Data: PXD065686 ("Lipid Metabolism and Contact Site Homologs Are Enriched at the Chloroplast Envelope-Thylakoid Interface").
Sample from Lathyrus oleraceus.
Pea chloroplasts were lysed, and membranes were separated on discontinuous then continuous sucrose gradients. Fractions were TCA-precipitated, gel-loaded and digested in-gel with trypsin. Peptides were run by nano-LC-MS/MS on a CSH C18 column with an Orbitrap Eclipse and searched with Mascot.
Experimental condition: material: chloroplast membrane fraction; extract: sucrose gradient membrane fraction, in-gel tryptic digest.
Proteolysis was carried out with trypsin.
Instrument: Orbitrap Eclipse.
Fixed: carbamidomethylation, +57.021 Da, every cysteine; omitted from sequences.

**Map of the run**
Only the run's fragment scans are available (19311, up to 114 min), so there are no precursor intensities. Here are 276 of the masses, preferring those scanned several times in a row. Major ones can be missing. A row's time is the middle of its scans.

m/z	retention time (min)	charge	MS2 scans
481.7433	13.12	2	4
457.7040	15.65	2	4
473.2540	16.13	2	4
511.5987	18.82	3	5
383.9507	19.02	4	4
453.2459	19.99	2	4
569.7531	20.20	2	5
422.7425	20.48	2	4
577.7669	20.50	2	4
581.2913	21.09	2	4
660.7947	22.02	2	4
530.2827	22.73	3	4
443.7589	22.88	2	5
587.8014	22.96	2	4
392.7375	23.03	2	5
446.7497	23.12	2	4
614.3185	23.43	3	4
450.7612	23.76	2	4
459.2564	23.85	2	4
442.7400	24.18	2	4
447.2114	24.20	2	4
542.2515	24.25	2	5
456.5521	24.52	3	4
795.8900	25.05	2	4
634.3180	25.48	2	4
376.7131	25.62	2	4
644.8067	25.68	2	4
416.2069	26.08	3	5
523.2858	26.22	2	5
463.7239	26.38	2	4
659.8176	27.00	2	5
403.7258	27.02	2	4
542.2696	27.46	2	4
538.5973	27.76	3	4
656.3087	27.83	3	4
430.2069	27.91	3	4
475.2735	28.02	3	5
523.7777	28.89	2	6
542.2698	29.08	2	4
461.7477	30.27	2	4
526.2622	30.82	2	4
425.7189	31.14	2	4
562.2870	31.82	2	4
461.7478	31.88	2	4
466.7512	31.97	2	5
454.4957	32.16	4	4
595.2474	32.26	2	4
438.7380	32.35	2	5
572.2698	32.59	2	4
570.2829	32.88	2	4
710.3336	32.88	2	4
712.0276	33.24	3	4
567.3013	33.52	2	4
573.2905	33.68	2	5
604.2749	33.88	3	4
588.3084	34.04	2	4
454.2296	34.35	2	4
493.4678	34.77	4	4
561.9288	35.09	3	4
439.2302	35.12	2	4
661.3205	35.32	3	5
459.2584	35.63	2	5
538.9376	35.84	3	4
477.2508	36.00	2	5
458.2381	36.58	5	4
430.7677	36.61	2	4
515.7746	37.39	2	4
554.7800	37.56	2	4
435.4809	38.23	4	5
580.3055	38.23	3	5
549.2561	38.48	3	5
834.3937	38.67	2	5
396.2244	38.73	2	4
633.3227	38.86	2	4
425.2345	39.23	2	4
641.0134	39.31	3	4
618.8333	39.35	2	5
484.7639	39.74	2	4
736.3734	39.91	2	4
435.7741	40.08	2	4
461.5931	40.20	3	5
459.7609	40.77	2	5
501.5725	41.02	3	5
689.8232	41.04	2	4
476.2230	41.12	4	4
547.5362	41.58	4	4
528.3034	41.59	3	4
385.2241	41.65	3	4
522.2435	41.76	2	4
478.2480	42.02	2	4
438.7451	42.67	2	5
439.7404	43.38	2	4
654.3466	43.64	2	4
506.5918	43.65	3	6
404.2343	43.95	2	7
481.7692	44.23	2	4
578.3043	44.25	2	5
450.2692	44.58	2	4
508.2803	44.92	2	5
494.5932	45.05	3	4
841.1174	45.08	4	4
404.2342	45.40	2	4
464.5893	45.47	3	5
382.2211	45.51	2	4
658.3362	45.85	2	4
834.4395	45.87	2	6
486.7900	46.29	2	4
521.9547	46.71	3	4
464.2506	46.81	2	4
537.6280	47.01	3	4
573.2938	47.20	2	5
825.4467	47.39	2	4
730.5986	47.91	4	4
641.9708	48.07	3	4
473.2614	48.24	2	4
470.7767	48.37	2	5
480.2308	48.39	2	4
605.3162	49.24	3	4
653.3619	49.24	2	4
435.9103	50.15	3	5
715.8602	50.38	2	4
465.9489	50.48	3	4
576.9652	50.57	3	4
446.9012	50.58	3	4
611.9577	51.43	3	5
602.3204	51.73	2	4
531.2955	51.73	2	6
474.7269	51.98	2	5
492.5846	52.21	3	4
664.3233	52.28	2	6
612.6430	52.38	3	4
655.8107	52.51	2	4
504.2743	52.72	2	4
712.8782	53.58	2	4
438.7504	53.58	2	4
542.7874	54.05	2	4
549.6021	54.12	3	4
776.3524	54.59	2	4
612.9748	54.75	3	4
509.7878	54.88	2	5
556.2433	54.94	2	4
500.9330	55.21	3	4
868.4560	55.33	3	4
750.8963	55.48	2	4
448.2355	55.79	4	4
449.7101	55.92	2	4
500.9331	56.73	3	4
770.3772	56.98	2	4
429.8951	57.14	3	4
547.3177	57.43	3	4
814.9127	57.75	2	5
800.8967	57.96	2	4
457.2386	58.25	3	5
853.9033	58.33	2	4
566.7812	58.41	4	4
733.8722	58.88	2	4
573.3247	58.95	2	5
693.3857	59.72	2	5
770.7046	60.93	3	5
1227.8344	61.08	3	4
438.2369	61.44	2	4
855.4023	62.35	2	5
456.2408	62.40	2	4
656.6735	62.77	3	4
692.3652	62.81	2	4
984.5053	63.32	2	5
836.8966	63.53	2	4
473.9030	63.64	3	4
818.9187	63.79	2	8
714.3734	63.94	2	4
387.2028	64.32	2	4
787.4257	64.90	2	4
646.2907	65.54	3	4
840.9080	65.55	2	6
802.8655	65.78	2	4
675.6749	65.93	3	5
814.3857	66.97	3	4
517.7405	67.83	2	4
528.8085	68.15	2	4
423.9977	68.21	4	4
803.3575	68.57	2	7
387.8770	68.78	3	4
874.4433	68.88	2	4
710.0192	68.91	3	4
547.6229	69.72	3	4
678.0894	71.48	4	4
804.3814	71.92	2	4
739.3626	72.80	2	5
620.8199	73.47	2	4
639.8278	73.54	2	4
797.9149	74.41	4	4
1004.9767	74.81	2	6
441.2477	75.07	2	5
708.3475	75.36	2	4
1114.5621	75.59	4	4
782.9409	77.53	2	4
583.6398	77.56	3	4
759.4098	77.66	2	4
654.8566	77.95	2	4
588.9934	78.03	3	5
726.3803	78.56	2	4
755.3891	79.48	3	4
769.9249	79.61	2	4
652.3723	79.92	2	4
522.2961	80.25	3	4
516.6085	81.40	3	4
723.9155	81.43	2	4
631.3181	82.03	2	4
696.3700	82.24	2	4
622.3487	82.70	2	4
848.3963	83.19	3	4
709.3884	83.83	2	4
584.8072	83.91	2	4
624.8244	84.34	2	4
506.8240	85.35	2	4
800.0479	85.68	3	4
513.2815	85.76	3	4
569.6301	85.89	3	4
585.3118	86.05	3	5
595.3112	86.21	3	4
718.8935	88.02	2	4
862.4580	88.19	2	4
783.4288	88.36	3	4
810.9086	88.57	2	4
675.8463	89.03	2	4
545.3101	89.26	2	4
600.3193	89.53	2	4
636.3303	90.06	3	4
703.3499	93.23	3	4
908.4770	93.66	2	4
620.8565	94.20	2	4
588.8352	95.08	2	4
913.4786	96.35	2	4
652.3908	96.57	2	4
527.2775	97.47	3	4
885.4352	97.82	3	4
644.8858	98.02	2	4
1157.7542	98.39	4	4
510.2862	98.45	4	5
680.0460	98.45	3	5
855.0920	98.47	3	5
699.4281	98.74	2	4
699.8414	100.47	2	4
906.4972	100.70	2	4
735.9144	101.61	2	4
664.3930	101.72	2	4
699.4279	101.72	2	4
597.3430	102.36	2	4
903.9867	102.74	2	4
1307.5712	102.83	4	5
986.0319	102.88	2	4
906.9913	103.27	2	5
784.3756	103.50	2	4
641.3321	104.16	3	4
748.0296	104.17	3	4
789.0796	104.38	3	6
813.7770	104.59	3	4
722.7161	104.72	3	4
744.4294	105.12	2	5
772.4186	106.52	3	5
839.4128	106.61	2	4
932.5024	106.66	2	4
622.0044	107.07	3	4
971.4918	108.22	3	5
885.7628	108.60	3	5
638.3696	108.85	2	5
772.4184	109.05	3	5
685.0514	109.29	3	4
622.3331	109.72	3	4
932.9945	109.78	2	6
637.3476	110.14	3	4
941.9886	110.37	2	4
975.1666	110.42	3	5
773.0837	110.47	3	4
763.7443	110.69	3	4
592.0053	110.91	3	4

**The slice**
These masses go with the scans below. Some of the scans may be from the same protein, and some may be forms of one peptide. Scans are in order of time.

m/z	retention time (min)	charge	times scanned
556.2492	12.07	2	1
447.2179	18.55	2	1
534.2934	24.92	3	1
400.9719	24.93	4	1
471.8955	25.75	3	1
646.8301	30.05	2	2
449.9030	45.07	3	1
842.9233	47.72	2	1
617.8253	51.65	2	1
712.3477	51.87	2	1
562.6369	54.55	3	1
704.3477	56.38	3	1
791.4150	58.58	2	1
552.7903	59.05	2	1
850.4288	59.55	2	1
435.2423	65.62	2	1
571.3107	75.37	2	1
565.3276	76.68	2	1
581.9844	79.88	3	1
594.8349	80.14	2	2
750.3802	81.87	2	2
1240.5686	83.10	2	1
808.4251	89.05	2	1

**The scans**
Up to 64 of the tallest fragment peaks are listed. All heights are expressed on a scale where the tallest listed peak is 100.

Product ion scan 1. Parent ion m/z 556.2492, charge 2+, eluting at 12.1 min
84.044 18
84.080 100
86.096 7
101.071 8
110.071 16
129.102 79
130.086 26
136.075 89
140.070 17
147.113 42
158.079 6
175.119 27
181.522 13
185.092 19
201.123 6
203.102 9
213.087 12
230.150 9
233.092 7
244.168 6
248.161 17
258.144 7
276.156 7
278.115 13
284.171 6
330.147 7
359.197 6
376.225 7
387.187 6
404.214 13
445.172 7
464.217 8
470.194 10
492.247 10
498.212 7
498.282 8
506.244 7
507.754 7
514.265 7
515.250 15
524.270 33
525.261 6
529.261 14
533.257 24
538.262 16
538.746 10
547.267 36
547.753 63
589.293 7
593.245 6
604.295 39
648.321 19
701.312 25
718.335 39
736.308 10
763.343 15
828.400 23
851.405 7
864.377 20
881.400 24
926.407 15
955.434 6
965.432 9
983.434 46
Peak labels: y1 at 147.113; y2 at 276.156; y3 at 404.214; y4 at 533.257; y5 at 604.295; y6 at 718.335; y7 at 881.400; y1-H2O at 129.102; y1-NH3 at 130.086; y2-H2O at 258.144; y3-NH3 at 387.187; y4-H2O at 515.250; y6-NH3 at 701.312; y7-NH3 at 864.377; b2-H2O at 213.087; a2 at 203.102; imm E-H2O at 84.044; imm K-NH3 at 84.080; imm Q at 101.071; imm Y at 136.075
Best match: ETYNAEQEK (0.99)
Protein: Mg-protoporphyrin IX chelatase (ChlI, G9FRT5)

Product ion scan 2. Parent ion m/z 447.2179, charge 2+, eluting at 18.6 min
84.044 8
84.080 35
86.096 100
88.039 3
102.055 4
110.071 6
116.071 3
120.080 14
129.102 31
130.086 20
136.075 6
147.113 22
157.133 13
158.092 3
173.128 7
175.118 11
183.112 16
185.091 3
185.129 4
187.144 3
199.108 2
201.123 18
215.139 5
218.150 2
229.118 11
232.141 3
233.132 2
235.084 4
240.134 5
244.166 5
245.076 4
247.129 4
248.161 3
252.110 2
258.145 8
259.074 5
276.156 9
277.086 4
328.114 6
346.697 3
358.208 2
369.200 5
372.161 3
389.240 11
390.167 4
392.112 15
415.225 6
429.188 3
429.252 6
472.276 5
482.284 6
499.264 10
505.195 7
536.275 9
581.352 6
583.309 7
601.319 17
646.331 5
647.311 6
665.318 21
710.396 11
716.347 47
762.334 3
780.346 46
Peak labels: y1 at 147.113; y2 at 276.156; y3 at 389.240; y4 at 536.275; y5 at 665.318; y6 at 780.346; b2 at 229.118; b4 at 505.195; y1-H2O at 129.102; y1-NH3 at 130.086; y2-H2O at 258.145; y4-CH4SO at 472.276; y5-CH4SO at 601.319; y5-H2O at 647.311; y6-CH4SO at 716.347; y6-H2O at 762.334; a2 at 201.123; int DE at 245.076; int EM(ox)-H2O at 259.074; int EM(ox) at 277.086; int EM(ox)L-H2O at 372.161; int EM(ox)L at 390.167; int DEM(ox) at 392.112; imm E-H2O at 84.044; imm K-NH3 at 84.080; imm L/I at 86.096; imm D at 88.039; imm E at 102.055
Best match: LDEM(ox)LEK (0.99)
Protein: adenylate kinase (KIW84_042018, A0A9D5AS10)
Apparently also in the isolation window: ALEVIHGR, charge 2, m/z 447.76; its peaks: y1 at 175.118; b2 at 185.129; y2 at 232.141; y3 at 369.200; y4 at 482.284; y5 at 581.352; y6 at 710.396

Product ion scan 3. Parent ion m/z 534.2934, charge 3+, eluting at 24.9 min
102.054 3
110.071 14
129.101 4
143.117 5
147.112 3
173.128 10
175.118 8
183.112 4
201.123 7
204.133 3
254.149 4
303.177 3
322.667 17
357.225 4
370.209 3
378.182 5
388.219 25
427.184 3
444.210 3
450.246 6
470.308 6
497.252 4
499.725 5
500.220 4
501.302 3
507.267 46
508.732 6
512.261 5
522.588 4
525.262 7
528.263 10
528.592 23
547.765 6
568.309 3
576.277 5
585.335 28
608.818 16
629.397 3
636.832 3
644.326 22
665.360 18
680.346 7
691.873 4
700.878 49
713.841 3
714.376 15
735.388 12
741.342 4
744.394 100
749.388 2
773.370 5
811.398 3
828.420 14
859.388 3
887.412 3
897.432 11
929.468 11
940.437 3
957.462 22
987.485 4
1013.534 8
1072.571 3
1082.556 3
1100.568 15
Peak labels: y1 at 147.112; y2 at 204.133; y4 at 388.219; y5 at 501.302; y6 at 629.397; y11^2 at 608.818; y12^2 at 665.360; y13^2 at 700.878; y14^2 at 744.394; b2 at 201.123; b10 at 1100.568; y1-H2O at 129.101; y4-H2O at 370.209; y13-H2O^2 at 691.873; y14-H2O^2 at 735.388; b2-H2O at 183.112; b3-H2O at 254.149; b6-H2O at 568.309; b10-H2O at 1082.556; a2 at 173.128; a10 at 1072.571
Best match: ISALSNDRDKLPSGK (0.99)
Protein: Tripeptidyl-peptidase 2 (KIW84_065364, A0A9D5A9N1)
Apparently also in the isolation window: RTVLDENEHGFQR, charge 3, m/z 534.27; its peaks: y1 at 175.118; y2 at 303.177; b3 at 357.225; y3 at 450.246; b4 at 470.308; y4 at 507.267; b5 at 585.335; y5 at 644.326; b6 at 714.376; y6 at 773.370; b7 at 828.420; y7 at 887.412; b8 at 957.462

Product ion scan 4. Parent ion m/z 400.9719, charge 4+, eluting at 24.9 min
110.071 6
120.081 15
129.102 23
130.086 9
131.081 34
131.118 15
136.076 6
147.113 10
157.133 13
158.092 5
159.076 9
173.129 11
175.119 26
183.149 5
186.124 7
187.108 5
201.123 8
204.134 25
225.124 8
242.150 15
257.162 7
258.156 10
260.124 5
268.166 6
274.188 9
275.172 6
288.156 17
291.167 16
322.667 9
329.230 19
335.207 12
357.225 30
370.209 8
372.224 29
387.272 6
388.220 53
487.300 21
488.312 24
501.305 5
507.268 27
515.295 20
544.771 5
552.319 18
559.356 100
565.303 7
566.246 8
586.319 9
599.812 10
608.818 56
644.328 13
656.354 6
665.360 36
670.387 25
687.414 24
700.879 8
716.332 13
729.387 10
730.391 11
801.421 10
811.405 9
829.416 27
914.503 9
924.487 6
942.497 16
The same neutral mass as scan 3, in a different charge state and at about the same time. Recurring here: scan 3's b2, y1, y2, y4, y5, y11^2, y12^2 and y13^2.
Peak labels: y1 at 147.113; y2 at 204.134; y3 at 291.167; y4 at 388.220; y5 at 501.305; y10^2 at 565.303; y11^2 at 608.818; y12^2 at 665.360; y13^2 at 700.879; b2 at 201.123; b6 at 586.319; y1-H2O at 129.102; y1-NH3 at 130.086; y2-H2O at 186.124; y2-NH3 at 187.108; y4-H2O at 370.209; y5-H2O^2 at 242.150; y11-H2O^2 at 599.812; y12-H2O^2 at 656.354; a2 at 173.129
Best match: ISALSNDRDKLPSGK (0.99)
Protein: Tripeptidyl-peptidase 2 (KIW84_065364, A0A9D5A9N1)

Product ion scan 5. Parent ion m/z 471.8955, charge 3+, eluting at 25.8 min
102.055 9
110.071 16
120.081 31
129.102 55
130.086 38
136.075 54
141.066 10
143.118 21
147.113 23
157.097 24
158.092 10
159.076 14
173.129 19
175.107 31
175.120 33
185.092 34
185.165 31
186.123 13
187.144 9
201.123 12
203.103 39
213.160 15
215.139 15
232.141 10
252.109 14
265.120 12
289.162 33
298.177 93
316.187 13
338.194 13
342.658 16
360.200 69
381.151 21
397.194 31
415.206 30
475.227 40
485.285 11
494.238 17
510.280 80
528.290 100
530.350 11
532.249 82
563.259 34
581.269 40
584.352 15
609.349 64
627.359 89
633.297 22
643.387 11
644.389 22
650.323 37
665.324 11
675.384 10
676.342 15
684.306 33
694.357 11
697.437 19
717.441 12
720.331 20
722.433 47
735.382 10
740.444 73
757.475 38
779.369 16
Peak labels: y1 at 175.120; y2 at 232.141; y3 at 289.162; y4 at 360.200; y5 at 475.227; y6 at 532.249; y7 at 633.297; y8 at 720.331; y13^2 at 650.323; b3 at 252.109; b4 at 381.151; b5 at 494.238; b6 at 581.269; b7 at 694.357; b12^2 at 563.259; y1-NH3 at 158.092; b7-H2O at 676.342; imm E at 102.055; imm H at 110.071
Best match: GGHELSLSTGN(deam)AGGR (0.99)
Protein: Superoxide dismutase [Cu-Zn], chloroplastic (SODCP, P11964)

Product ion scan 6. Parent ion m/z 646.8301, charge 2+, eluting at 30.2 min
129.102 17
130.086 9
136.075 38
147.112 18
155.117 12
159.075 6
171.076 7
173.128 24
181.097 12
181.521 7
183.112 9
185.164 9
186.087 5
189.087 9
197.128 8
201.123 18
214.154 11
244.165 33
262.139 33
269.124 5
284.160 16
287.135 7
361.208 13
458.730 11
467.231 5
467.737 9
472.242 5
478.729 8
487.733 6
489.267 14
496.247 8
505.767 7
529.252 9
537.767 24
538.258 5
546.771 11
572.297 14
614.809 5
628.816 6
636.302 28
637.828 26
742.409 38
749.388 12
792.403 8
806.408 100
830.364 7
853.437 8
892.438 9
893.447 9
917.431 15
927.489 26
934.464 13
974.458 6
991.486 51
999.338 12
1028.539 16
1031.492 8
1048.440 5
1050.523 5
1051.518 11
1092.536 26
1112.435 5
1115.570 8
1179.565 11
Peak labels: y1 at 147.112; y2 at 262.139; y3 at 361.208; y4 at 489.267; y5 at 636.302; y6 at 749.388; y7 at 806.408; y8 at 934.464; y8^2 at 467.737; y9 at 991.486; y9^2 at 496.247; y10 at 1092.536; y10^2 at 546.771; y11 at 1179.565; b2 at 201.123; y1-H2O at 129.102; y1-NH3 at 130.086; y4-NH3 at 472.242; y7-CH4SO at 742.409; y8-NH3 at 917.431; y8-H2O^2 at 458.730; y9-CH4SO at 927.489; y9-NH3 at 974.458; y9-NH3^2 at 487.733; y10-CH4SO at 1028.539; y10-H2O^2 at 537.767; y10-NH3^2 at 538.258; y11-CH4SO at 1115.570; b2-H2O at 183.112; b3-H2O at 284.160; a2 at 173.128; precursor-H2O^2 at 637.828; int TG at 159.075; int ST-H2O at 171.076; int GQ at 186.087; int ST at 189.087; int TGQ-H2O at 269.124; int TGQ at 287.135
Best match: LSTGQGLM(ox)QVDK (0.99)
Protein: Tripeptidyl-peptidase 2 (KIW84_065364, A0A9D5A9N1)

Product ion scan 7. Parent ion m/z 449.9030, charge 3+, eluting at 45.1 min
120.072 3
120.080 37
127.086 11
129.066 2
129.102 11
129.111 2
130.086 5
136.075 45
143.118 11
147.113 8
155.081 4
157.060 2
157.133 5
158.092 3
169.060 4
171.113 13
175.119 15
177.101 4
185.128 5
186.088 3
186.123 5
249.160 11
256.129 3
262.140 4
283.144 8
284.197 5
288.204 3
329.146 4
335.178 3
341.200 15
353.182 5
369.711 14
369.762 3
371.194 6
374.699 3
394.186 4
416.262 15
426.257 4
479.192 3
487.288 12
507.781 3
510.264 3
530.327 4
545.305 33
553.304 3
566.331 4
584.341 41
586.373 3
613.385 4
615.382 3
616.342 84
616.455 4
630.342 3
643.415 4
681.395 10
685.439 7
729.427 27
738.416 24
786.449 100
Peak labels: y1 at 147.113; y2 at 262.140; y4 at 487.288; y5 at 584.341; y6 at 681.395; y6^2 at 341.200; y7 at 738.416; y7^2 at 369.711; y8^2 at 426.257; y9^2 at 507.781; y1-H2O at 129.102; y1-NH3 at 130.086; y5-H2O at 566.331; b2-H2O at 169.060; b4-H2O at 479.192; imm F at 120.080; imm Y at 136.075
Best match: EGFYLGPPPKDK (0.99)
Protein: Tripeptidyl-peptidase 2 (KIW84_065364, A0A9D5A9N1)
Apparently also in the isolation window: LGLAEQLR, charge 2, m/z 450.27; its peaks: b2 at 171.113; y1 at 175.119; b3 at 284.197; y2 at 288.204; y3 at 416.262; y4 at 545.305; y5 at 616.342; y6 at 729.427; y7 at 786.449

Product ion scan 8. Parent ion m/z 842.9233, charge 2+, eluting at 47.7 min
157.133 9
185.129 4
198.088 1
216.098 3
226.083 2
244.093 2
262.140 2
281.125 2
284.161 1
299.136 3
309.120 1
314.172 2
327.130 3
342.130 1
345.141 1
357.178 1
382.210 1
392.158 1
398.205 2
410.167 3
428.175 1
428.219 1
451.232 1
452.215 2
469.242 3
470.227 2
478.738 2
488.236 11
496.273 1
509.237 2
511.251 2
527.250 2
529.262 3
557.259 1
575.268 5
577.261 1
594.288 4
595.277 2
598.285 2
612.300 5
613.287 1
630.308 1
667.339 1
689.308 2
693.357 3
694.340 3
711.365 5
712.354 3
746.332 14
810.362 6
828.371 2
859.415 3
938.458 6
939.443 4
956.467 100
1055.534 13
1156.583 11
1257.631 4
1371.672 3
Peak labels: y2 at 262.140; y4 at 488.236; y5 at 575.268; y6 at 689.308; y7 at 746.332; y8 at 859.415; y9 at 956.467; y9^2 at 478.738; y10 at 1055.534; y11 at 1156.583; y12 at 1257.631; y13 at 1371.672; b2 at 185.129; b3 at 314.172; b4 at 428.219; b5 at 529.262; b6 at 630.308; y4-H2O at 470.227; y5-H2O at 557.259; y9-H2O at 938.458; y9-NH3 at 939.443; b5-H2O at 511.251; b6-H2O at 612.300; b6-NH3 at 613.287; b7-H2O at 711.365; b7-NH3 at 712.354; a2 at 157.133; int NT-H2O at 198.088; int NT at 216.098; int EN-H2O at 226.083; int EN at 244.093; int NSP-H2O at 281.125; int NSP at 299.136; int ENT-H2O at 327.130; int PED at 342.130; int ENT at 345.141; int LEN at 357.178; int PIGN at 382.210; int NSPE at 428.175; int PIGNS at 469.242
Best match: ALENTTVPIGNSPEDK (0.99)
Protein: Tripeptidyl-peptidase 2 (KIW84_065364, A0A9D5A9N1)

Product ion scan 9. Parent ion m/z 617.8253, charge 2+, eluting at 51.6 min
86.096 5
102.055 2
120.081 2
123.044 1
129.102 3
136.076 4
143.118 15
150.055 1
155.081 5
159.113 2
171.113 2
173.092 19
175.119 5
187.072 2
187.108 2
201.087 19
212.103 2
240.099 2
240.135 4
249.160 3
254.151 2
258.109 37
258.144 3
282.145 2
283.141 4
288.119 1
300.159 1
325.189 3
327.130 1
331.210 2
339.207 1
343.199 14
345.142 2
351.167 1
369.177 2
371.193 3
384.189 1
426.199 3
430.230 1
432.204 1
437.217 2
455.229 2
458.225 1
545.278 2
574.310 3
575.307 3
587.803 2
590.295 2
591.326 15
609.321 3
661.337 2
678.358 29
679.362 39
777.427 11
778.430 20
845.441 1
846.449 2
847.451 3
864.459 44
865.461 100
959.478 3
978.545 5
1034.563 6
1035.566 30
Peak labels: y1 at 175.119; y3 at 331.210; y5 at 591.326; y6 at 678.358; y7 at 777.427; y8 at 864.459; y10 at 1034.563; b2 at 201.087; b3 at 258.109; b4 at 371.193; b5 at 458.225; y6-NH3 at 661.337; y8-H2O at 846.449; b3-H2O at 240.099; a2 at 173.092; a4 at 343.199; a5 at 430.230; int GI-CO at 143.118; int SV-CO at 159.113; int GI at 171.113; int EG at 187.072; int SV at 187.108; int GIS-H2O at 240.135; int GIS at 258.144; imm L/I at 86.096; imm E at 102.055; imm Y at 136.076
Best match: AEGISVSPYGVR (0.99)
Protein: Tripeptidyl-peptidase 2 (KIW84_065364, A0A9D5A9N1)

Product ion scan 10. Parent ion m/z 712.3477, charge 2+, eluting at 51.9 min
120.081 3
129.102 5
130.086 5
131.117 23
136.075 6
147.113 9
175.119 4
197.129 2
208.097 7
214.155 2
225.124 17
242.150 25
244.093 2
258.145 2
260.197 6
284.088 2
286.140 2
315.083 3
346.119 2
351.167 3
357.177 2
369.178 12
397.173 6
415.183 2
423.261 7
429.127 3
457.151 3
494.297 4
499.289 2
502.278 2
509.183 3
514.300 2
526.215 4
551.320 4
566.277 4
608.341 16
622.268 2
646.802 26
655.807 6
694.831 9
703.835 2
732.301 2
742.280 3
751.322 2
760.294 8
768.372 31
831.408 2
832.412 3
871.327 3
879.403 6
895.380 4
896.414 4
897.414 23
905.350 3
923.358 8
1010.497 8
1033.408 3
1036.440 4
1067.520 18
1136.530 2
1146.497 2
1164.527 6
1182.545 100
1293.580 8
Peak labels: y1 at 147.113; y2 at 260.197; y3 at 423.261; y4 at 494.297; y5 at 551.320; y6 at 608.341; y7 at 768.372; y8 at 897.414; y9 at 1010.497; y10 at 1067.520; y11 at 1182.545; y12^2 at 655.807; b2 at 242.150; b3 at 357.177; y1-H2O at 129.102; y1-NH3 at 130.086; y8-H2O at 879.403; y11-H2O at 1164.527; y12-NH3 at 1293.580; y12-H2O^2 at 646.802; b2-NH3 at 225.124; b4-NH3 at 397.173; b11-H2O at 1146.497; a2 at 214.155; precursor-NH3^2 at 703.835; int QN(deam) at 244.093; int N(deam)GL at 286.140; int CGGA at 346.119; int N(deam)GLE at 415.183; imm Y at 136.075
Best match: LQN(deam)GLECGGAYIK (0.99)
Protein: Calnexin homolog (KIW84_051818, A0A9D4WNC7)

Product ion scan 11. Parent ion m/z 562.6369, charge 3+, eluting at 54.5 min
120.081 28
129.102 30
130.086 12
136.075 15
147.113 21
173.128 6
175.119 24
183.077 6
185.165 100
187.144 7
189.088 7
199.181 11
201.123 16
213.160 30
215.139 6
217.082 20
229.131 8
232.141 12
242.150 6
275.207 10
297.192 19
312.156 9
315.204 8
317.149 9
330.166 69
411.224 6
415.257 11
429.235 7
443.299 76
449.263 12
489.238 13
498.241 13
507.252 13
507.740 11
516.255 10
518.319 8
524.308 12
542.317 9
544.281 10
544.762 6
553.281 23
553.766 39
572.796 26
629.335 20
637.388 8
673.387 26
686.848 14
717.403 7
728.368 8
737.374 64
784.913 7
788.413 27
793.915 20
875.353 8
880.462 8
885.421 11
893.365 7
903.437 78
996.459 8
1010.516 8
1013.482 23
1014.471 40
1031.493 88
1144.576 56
Peak labels: y1 at 147.113; y2 at 275.207; y4 at 443.299; y6 at 673.387; y7 at 788.413; y8 at 903.437; y9 at 1031.493; y9^2 at 516.255; y10 at 1144.576; y10^2 at 572.796; y11^2 at 629.335; y12^2 at 686.848; y13^2 at 737.374; y14^2 at 793.915; b2 at 213.160; b4 at 429.235; b5 at 542.317; y1-H2O at 129.102; y1-NH3 at 130.086; y8-H2O at 885.421; y9-H2O at 1013.482; y9-NH3 at 1014.471; y9-H2O^2 at 507.252; y9-NH3^2 at 507.740; y13-H2O^2 at 728.368; y14-H2O^2 at 784.913; b4-H2O at 411.224; b5-H2O at 524.308; b6-H2O at 637.388; a2 at 185.165; int LT-CO at 187.144; int TD-CO at 189.088; int LT at 215.139; int TD at 217.082; int IQ at 242.150; int PAK at 297.192; int LTD-H2O at 312.156; int LTD at 330.166
Best match: VLTDIIQDDTEPAKK (0.99)
Protein: Tripeptidyl-peptidase 2 (KIW84_065364, A0A9D5A9N1)

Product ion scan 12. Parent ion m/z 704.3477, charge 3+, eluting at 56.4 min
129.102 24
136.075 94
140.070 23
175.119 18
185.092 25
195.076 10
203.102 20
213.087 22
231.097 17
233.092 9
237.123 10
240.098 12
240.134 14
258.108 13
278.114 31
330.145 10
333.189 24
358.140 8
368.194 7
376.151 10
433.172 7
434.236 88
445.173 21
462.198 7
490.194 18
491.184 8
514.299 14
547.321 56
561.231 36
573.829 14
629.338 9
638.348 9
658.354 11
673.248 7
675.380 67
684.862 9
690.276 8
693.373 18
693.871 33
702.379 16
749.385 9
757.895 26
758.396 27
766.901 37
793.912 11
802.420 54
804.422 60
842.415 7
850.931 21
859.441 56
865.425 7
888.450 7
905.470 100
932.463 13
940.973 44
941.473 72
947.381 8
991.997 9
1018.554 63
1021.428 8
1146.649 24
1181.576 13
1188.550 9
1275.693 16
Peak labels: y1 at 175.119; y3 at 333.189; y4 at 434.236; y5 at 547.321; y6 at 675.380; y7 at 804.422; y8 at 905.470; y9 at 1018.554; y10 at 1146.649; y10^2 at 573.829; y11 at 1275.693; y11^2 at 638.348; y12^2 at 702.379; y13^2 at 766.901; y14^2 at 802.420; y15^2 at 859.441; y16^2 at 940.973; b2 at 231.097; y6-NH3 at 658.354; y8-NH3 at 888.450; y11-H2O^2 at 629.338; y12-H2O^2 at 693.373; y12-NH3^2 at 693.871; y13-H2O^2 at 757.895; y14-NH3^2 at 793.912; y15-NH3^2 at 850.931; y16-NH3^2 at 932.463; b2-H2O at 213.087; b3-H2O at 376.151; b4-H2O at 490.194; b5-H2O at 561.231; b6-H2O at 690.276; b8-H2O at 947.381; b10-H2O at 1188.550; a2 at 203.102; int EQ-H2O at 240.098; int EQ at 258.108; int YN at 278.114; imm Y at 136.075; y13-H2O^2 iso1 at 758.396; y16^2 iso1 at 941.473
Best match: ETYNAEQEKLTEQITSAR (0.99)
Protein: Mg-protoporphyrin IX chelatase (ChlI, G9FRT5)

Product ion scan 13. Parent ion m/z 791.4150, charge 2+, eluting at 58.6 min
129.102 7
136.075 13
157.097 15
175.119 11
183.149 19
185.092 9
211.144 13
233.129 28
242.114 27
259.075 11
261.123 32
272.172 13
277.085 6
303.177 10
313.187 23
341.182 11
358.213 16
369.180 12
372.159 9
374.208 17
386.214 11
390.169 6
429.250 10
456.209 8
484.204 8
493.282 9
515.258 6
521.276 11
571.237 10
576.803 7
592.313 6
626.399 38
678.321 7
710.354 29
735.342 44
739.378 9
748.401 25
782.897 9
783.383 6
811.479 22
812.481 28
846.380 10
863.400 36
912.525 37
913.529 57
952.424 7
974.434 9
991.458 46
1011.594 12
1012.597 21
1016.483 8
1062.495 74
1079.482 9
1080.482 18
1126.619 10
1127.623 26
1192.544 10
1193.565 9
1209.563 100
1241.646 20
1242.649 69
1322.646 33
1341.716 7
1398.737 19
Peak labels: y1 at 175.119; y2 at 303.177; y5 at 626.399; y7 at 811.479; y8 at 912.525; y9 at 1011.594; y10 at 1126.619; y11 at 1241.646; b2 at 185.092; b3 at 242.114; b4 at 341.182; b5 at 456.209; b6 at 571.237; y14-NH3^2 at 739.378; a2 at 157.097; a4 at 313.187; precursor-NH3^2 at 782.897; int PGVD at 369.180; int PGVDD at 484.204
Best match: SPGVDDVTGQPLIQR (0.99)
Protein: adenylate kinase (KIW84_042018, A0A9D5AS10)

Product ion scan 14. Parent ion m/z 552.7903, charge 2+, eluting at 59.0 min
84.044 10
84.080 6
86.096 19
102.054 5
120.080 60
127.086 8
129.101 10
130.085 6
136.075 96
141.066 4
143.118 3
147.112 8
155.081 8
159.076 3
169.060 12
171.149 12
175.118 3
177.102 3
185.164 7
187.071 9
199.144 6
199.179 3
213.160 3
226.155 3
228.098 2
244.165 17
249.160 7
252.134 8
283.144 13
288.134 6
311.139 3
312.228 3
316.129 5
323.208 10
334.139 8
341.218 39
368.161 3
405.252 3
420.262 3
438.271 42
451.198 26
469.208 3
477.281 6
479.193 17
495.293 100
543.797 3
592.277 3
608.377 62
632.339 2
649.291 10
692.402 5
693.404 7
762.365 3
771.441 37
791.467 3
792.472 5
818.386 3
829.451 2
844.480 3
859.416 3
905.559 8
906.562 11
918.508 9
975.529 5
Compared with scan 7, the neutral mass is about 243.12 Da lighter. Shared peaks include that scan's y1. Moved by the same mass: that scan's y4 to 244.165 (y2 here), y5 to 341.218 (y3 here), y6 to 438.271 (y4 here), y7 to 495.293 (y5 here).
Peak labels: y1 at 147.112; y2 at 244.165; y3 at 341.218; y4 at 438.271; y5 at 495.293; y6 at 608.377; y7 at 771.441; y8 at 918.508; y9 at 975.529; b2 at 187.071; b3 at 334.139; y1-H2O at 129.101; y1-NH3 at 130.085; y2-H2O at 226.155; y3-H2O at 323.208; y4-H2O at 420.262; b2-H2O at 169.060; b3-H2O at 316.129; b4-H2O at 479.193; b5-H2O at 592.277; b6-H2O at 649.291; a1 at 102.054; a2 at 159.076; int GP-CO at 127.086; int GP at 155.081; int GPP at 252.134; int FY-CO at 283.144; int FY at 311.139; int GFY at 368.161; imm E-H2O at 84.044; imm K-NH3 at 84.080; imm L/I at 86.096; imm F at 120.080; imm Y at 136.075
Best match: EGFYLGPPPK (0.99)
Protein: Tripeptidyl-peptidase 2 (KIW84_065364, A0A9D5A9N1)

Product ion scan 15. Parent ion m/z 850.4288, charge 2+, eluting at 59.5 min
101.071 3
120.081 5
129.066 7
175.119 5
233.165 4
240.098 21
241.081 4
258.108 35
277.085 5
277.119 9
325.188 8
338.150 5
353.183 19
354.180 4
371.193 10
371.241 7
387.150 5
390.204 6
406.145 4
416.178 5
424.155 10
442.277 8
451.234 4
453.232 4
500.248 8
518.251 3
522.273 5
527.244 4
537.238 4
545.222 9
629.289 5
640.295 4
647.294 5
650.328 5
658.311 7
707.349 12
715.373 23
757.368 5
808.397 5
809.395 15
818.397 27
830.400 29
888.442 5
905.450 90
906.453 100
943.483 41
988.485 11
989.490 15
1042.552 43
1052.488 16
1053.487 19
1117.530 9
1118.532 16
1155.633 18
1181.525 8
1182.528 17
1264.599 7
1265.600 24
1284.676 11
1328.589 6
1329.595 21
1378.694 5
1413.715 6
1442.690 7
Peak labels: y1 at 175.119; y3 at 371.241; y4 at 442.277; y7 at 715.373; y8 at 830.400; y9 at 943.483; y10 at 1042.552; y11 at 1155.633; y12 at 1284.676; y13 at 1413.715; b4 at 416.178; b5 at 545.222; b6 at 658.311; b7 at 757.368; b6-H2O at 640.295; int QEE at 387.150; imm Q at 101.071
Best match: ASQEEIVLDGSEAPVR (0.99)
Protein: Tripeptidyl-peptidase 2 (KIW84_065364, A0A9D5A9N1)

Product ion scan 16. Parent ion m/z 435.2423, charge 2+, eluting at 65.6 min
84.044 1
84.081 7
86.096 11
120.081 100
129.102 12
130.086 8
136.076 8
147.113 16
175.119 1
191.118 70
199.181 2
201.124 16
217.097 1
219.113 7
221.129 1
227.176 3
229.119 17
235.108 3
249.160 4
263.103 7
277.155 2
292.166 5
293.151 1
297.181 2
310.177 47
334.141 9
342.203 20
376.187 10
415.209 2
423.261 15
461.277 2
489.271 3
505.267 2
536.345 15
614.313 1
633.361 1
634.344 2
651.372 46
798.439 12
Peak labels: y1 at 147.113; y2 at 310.177; y3 at 423.261; y4 at 536.345; y5 at 651.372; y6 at 798.439; b2 at 219.113; b3 at 334.141; y1-H2O at 129.102; y1-NH3 at 130.086; y2-H2O at 292.166; y2-NH3 at 293.151; y5-H2O at 633.361; y5-NH3 at 634.344; a2 at 191.118; int LL-CO at 199.181; int DL-CO at 201.124; int LL at 227.176; int DL at 229.119; int FD-CO at 235.108; int LY-CO at 249.160; int FD at 263.103; int LY at 277.155; int DLL at 342.203; int FDL at 376.187; int FDLL at 489.271; int DLLY at 505.267; imm K-NH3 at 84.081; imm L/I at 86.096; imm F at 120.081; imm Y at 136.076
Best match: AFDLLYK (0.99)
Protein: Calnexin homolog (KIW84_051818, A0A9D4WNC7)

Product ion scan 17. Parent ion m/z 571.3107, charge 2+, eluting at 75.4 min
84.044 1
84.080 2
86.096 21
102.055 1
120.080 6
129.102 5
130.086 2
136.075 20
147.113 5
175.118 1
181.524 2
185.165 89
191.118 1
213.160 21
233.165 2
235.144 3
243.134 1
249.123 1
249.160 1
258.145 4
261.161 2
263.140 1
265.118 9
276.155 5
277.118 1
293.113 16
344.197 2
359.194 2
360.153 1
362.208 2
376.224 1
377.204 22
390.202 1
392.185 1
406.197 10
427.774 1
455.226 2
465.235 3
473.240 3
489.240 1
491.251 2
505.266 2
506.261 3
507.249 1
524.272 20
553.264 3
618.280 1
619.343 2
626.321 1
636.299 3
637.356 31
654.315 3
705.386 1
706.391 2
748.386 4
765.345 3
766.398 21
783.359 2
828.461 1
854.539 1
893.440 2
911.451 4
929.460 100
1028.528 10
Peak labels: y1 at 147.113; y2 at 276.155; y3 at 377.204; y4 at 524.272; y5 at 637.356; y6 at 766.398; y7 at 929.460; y7^2 at 465.235; y8 at 1028.528; b2 at 213.160; b3 at 376.224; b4 at 505.266; y1-H2O at 129.102; y1-NH3 at 130.086; y2-H2O at 258.145; y3-H2O at 359.194; y4-H2O at 506.261; y4-NH3 at 507.249; y5-H2O at 619.343; y6-H2O at 748.386; y7-H2O at 911.451; a2 at 185.165; int LF-CO at 233.165; int VY-CO at 235.144; int EL at 243.134; int FT at 249.123; int LF at 261.161; int VY at 263.140; int YE-CO at 265.118; int YE at 293.113; int LFT-H2O at 344.197; int LFT at 362.208; int ELF at 390.202; int VYE at 392.185; int YEL at 406.197; int ELFT at 491.251; int YELF at 553.264; imm E-H2O at 84.044; imm K-NH3 at 84.080; imm L/I at 86.096; imm E at 102.055; imm F at 120.080; imm Y at 136.075
Best match: LVYELFTEK (0.99)
Protein: Tripeptidyl-peptidase 2 (KIW84_065364, A0A9D5A9N1)

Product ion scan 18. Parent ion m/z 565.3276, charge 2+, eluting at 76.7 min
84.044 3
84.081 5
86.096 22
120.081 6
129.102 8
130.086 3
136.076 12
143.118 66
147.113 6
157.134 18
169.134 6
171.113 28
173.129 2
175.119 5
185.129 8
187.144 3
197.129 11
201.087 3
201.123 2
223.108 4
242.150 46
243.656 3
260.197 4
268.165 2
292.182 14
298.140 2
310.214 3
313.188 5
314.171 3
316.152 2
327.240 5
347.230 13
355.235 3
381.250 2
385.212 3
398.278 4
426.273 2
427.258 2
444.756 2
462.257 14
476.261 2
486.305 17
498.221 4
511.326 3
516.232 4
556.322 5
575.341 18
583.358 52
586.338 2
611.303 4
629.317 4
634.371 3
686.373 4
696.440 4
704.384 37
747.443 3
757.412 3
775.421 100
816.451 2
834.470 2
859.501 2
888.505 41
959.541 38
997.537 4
Peak labels: y1 at 147.113; y2 at 260.197; y3 at 347.230; y4 at 462.257; y5 at 575.341; y6 at 704.384; y7 at 775.421; y8 at 888.505; y8^2 at 444.756; y9 at 959.541; b2 at 171.113; b3 at 242.150; b4 at 355.235; b5 at 426.273; y1-H2O at 129.102; y1-NH3 at 130.086; y6-H2O at 686.373; y7-H2O at 757.412; a2 at 143.118; a4 at 327.240; a5 at 398.278; precursor-H2O^2 at 556.322; int LA-CO at 157.134; int SL-CO at 173.129; int LA at 185.129; int AE at 201.087; int SL at 201.123; int IDS-H2O at 298.140; int LAE at 314.171; int IDS at 316.152; int ALAE at 385.212; int LAEI at 427.258; imm E-H2O at 84.044; imm K-NH3 at 84.081; imm L/I at 86.096
Best match: GLALAEIDSLK (0.99)
Protein: Tripeptidyl-peptidase 2 (KIW84_065364, A0A9D5A9N1)

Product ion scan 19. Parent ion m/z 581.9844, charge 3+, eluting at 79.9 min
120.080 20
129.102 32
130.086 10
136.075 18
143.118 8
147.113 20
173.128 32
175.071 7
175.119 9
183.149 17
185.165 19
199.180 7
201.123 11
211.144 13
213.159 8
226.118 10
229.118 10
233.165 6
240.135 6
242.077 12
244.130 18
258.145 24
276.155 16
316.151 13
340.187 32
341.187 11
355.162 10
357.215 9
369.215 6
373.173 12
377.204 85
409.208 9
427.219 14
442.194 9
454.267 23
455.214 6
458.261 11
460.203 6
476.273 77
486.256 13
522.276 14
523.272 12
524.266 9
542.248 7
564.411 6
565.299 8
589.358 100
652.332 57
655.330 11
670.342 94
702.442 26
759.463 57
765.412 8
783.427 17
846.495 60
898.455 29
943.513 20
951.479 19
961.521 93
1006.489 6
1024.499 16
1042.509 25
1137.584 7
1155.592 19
Peak labels: y1 at 147.113; y2 at 276.155; y3 at 377.204; y4 at 476.273; y5 at 589.358; y6 at 702.442; y7 at 759.463; y8 at 846.495; y9 at 961.521; b2 at 244.130; b3 at 341.187; b4 at 454.267; b6 at 670.342; b7 at 783.427; b8 at 898.455; b10 at 1042.509; b11 at 1155.592; y1-H2O at 129.102; y1-NH3 at 130.086; y2-H2O at 258.145; y4-H2O at 458.261; y9-H2O at 943.513; b2-H2O at 226.118; b5-H2O at 565.299; b6-H2O at 652.332; b7-H2O at 765.412; b10-H2O at 1024.499; b11-H2O at 1137.584; int SI-CO at 173.128; int PL-CO at 183.149; int LV-CO at 185.165; int SI at 201.123; int PL at 211.144; int LV at 213.159; int ID at 229.118; int SID at 316.151; int PLE at 340.187; int IDSG at 373.173; int PLES at 427.219; int DPLE at 455.214; int PLESID at 655.330
Best match: KDPLESIDSGLLVTEK (0.99)
Protein: Mg-protoporphyrin IX chelatase (ChlI, G9FRT5)

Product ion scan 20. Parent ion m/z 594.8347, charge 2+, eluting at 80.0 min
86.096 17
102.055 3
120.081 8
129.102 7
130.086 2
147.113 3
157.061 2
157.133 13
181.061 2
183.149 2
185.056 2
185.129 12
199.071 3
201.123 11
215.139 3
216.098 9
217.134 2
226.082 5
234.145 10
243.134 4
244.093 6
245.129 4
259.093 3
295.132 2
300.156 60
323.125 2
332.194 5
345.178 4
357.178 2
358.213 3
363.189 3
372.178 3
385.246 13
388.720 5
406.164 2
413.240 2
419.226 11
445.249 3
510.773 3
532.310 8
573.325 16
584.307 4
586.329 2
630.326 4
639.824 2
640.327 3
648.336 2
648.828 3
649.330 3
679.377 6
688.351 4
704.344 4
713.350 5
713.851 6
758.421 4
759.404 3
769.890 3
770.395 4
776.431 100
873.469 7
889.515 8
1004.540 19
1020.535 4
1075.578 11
Peak labels: y1 at 147.113; y3 at 332.194; y4 at 419.226; y5 at 532.310; y6 at 679.377; y7 at 776.431; y7^2 at 388.720; y8 at 889.515; y9 at 1004.540; y10 at 1075.578; b2 at 185.129; b3 at 300.156; b4 at 413.240; y1-H2O at 129.102; y1-NH3 at 130.086; y7-H2O at 758.421; y7-NH3 at 759.404; a2 at 157.133; a4 at 385.246; int LS at 201.123; int PF-CO at 217.134; int PF at 245.129; int IPF at 358.213; int PFLSGQ at 630.326; imm L/I at 86.096; imm F at 120.081
Best match: IADIPFLSGQK (0.99)
Protein: Calnexin homolog (KIW84_051818, A0A9D4WNC7)

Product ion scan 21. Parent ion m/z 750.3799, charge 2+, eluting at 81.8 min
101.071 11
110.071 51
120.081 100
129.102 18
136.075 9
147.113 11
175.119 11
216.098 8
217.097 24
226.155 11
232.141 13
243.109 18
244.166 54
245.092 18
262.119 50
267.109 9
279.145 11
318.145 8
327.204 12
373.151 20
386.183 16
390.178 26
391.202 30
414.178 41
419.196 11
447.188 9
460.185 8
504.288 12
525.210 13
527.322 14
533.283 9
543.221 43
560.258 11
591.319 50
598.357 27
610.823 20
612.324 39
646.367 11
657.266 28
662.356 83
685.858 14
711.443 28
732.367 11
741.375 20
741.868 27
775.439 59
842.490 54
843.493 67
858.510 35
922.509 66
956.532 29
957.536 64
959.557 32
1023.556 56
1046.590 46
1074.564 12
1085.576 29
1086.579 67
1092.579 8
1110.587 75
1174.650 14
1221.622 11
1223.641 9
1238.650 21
Peak labels: y1 at 147.113; y2 at 244.166; y3 at 391.202; y4 at 504.288; y5 at 591.319; y6 at 662.356; y7 at 775.439; y8 at 922.509; y9 at 1023.556; y10 at 1110.587; y11 at 1238.650; b2 at 262.119; b3 at 390.178; y1-H2O at 129.102; y2-H2O at 226.155; y3-CH4SO at 327.204; y5-CH4SO at 527.322; y6-CH4SO at 598.357; y7-CH4SO at 711.443; y8-CH4SO at 858.510; y9-CH4SO at 959.557; y10-CH4SO at 1046.590; y10-H2O at 1092.579; y11-CH4SO at 1174.650; y11-NH3 at 1221.622; y11-H2O^2 at 610.823; b2-NH3 at 245.092; b3-NH3 at 373.151; b4-NH3 at 460.185; precursor-H2O^2 at 741.375; precursor-NH3^2 at 741.868; int QS at 216.098; int NQ at 243.109; int ASLM(ox) at 419.196; imm Q at 101.071; imm F at 120.081
Best match: FNQSTFLASLM(ox)PK (0.99)
Protein: Tripeptidyl-peptidase 2 (KIW84_065364, A0A9D5A9N1)

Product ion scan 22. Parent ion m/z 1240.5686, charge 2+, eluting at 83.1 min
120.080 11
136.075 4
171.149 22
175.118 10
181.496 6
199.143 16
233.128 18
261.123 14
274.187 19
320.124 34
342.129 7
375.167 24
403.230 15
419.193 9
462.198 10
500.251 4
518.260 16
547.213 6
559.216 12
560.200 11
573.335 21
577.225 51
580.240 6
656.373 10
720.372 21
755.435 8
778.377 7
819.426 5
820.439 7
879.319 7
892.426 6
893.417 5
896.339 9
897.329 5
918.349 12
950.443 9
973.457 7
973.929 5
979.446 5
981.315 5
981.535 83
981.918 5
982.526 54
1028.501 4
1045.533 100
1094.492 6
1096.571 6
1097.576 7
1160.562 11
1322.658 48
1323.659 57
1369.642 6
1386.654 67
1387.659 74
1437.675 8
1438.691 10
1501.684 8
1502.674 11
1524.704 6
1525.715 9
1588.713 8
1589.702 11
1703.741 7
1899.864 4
Peak labels: y1 at 175.118; y2 at 274.187; y5 at 573.335; y6 at 720.372; y9 at 1045.533; y10 at 1160.562; y12 at 1386.654; y13 at 1501.684; y14 at 1588.713; b2 at 199.143; b4 at 403.230; b5 at 518.260; b7 at 778.377; b8 at 892.426; b9 at 979.446; y6-CH4SO at 656.373; y7-CH4SO at 755.435; y9-CH4SO at 981.535; y9-NH3 at 1028.501; y12-CH4SO at 1322.658; y12-NH3 at 1369.642; y13-CH4SO at 1437.675; b5-H2O at 500.251; a2 at 171.149; int FGD at 320.124; int DPE at 342.129; int PYN at 375.167; int VFGD at 419.193; int PYNS at 462.198; int PYNSD at 577.225; imm F at 120.080; imm Y at 136.075; y12-CH4SO iso1 at 1323.659; y12 iso1 at 1387.659; y13-CH4SO iso1 at 1438.691
Best match: VVFGDPYNSDPEDPEVM(ox)GIEVR (0.99)
Protein: Mg-protoporphyrin IX chelatase (ChlI, G9FRT5)

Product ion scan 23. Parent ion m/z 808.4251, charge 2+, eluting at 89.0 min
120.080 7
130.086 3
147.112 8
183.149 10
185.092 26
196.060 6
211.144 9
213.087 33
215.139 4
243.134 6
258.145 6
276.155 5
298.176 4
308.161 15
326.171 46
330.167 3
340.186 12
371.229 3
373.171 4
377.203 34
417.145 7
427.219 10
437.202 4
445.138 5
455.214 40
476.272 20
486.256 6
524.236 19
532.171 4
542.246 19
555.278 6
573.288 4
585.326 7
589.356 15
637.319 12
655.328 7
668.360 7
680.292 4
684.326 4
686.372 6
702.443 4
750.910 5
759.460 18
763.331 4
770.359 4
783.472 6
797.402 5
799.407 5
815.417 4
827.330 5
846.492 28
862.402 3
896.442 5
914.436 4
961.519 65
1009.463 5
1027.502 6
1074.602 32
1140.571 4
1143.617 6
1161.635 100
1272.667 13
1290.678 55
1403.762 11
Compared with scan 19, the neutral mass is about 128.10 Da lighter. The peaks in common include that scan's y2, y3, y4, y5, y6, y7, y8 and y9. Shifted by that mass: scan 19's b3 to 213.087 (b2 here), b4 to 326.171 (b3 here), b6 to 542.246 (b5 here), b7 to 655.328 (b6 here), b8 to 770.359 (b7 here).
Peak labels: y1 at 147.112; y2 at 276.155; y3 at 377.203; y4 at 476.272; y5 at 589.356; y6 at 702.443; y7 at 759.460; y8 at 846.492; y9 at 961.519; y10 at 1074.602; y11 at 1161.635; y12 at 1290.678; y13 at 1403.762; y14^2 at 750.910; b2 at 213.087; b3 at 326.171; b4 at 455.214; b5 at 542.246; b6 at 655.328; b7 at 770.359; b10 at 1027.502; b11 at 1140.571; y1-NH3 at 130.086; y2-H2O at 258.145; y7-H2O^2 at 371.229; y11-H2O at 1143.617; y12-H2O at 1272.667; b3-H2O at 308.161; b4-H2O at 437.202; b5-H2O at 524.236; b6-H2O at 637.319; a2 at 185.092; a3 at 298.176; a4 at 427.219; int PL-CO at 183.149; int PL at 211.144; int LE-CO at 215.139; int LE at 243.134; int LES at 330.167; int PLE at 340.186; int IDSG at 373.171
Best match: DPLESIDSGLLVTEK (0.99)
Protein: Mg-protoporphyrin IX chelatase (ChlI, G9FRT5)

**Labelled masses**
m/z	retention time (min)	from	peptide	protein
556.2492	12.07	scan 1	ETYNAEQEK	ChlI
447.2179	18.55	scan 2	LDEM(ox)LEK	adenylate kinase (A0A9D5AS10)
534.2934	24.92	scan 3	ISALSNDRDKLPSGK	Tripeptidyl-peptidase 2 (A0A9D5A9N1)
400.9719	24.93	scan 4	ISALSNDRDKLPSGK	Tripeptidyl-peptidase 2 (A0A9D5A9N1)
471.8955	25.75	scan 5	GGHELSLSTGN(deam)AGGR	SODCP
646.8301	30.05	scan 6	LSTGQGLM(ox)QVDK	Tripeptidyl-peptidase 2 (A0A9D5A9N1)
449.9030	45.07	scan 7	EGFYLGPPPKDK	Tripeptidyl-peptidase 2 (A0A9D5A9N1)
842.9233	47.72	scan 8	ALENTTVPIGNSPEDK	Tripeptidyl-peptidase 2 (A0A9D5A9N1)
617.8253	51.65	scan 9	AEGISVSPYGVR	Tripeptidyl-peptidase 2 (A0A9D5A9N1)
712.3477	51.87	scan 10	LQN(deam)GLECGGAYIK	Calnexin homolog (A0A9D4WNC7)
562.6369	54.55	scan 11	VLTDIIQDDTEPAKK	Tripeptidyl-peptidase 2 (A0A9D5A9N1)
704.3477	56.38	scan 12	ETYNAEQEKLTEQITSAR	ChlI
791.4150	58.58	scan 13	SPGVDDVTGQPLIQR	adenylate kinase (A0A9D5AS10)
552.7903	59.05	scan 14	EGFYLGPPPK	Tripeptidyl-peptidase 2 (A0A9D5A9N1)
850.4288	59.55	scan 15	ASQEEIVLDGSEAPVR	Tripeptidyl-peptidase 2 (A0A9D5A9N1)
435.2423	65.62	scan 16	AFDLLYK	Calnexin homolog (A0A9D4WNC7)
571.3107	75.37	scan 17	LVYELFTEK	Tripeptidyl-peptidase 2 (A0A9D5A9N1)
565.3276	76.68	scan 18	GLALAEIDSLK	Tripeptidyl-peptidase 2 (A0A9D5A9N1)
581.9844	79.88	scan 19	KDPLESIDSGLLVTEK	ChlI
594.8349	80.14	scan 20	IADIPFLSGQK	Calnexin homolog (A0A9D4WNC7)
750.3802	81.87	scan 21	FNQSTFLASLM(ox)PK	Tripeptidyl-peptidase 2 (A0A9D5A9N1)
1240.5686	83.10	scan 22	VVFGDPYNSDPEDPEVM(ox)GIEVR	ChlI
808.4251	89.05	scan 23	DPLESIDSGLLVTEK	ChlI

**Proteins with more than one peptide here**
- Scans 1, 12, 19, 22 and 23: 5 peptides of Mg-protoporphyrin IX chelatase (ChlI, G9FRT5). These scans cover residues 139-160, 315-332 and 401-416 of its 422 residues.
- Scans 2 and 13: 2 peptides of adenylate kinase (KIW84_042018, A0A9D5AS10). These scans cover residues 125-131 and 175-189 of its 243 residues.
- Scans 3, 4, 6, 7, 8, 9, 11, 14, 15, 17, 18 and 21: 11 peptides of Tripeptidyl-peptidase 2 (KIW84_065364, A0A9D5A9N1). These scans cover residues 108-120, 219-227, 578-589, 591-618, 878-893, 925-939, 1069-1080, 1268-1278 and 1346-1360 of its 1397 residues.
- Scans 10, 16 and 20: 3 peptides of Calnexin homolog (KIW84_051818, A0A9D4WNC7). These scans cover residues 112-124 and 448-465 of its 552 residues.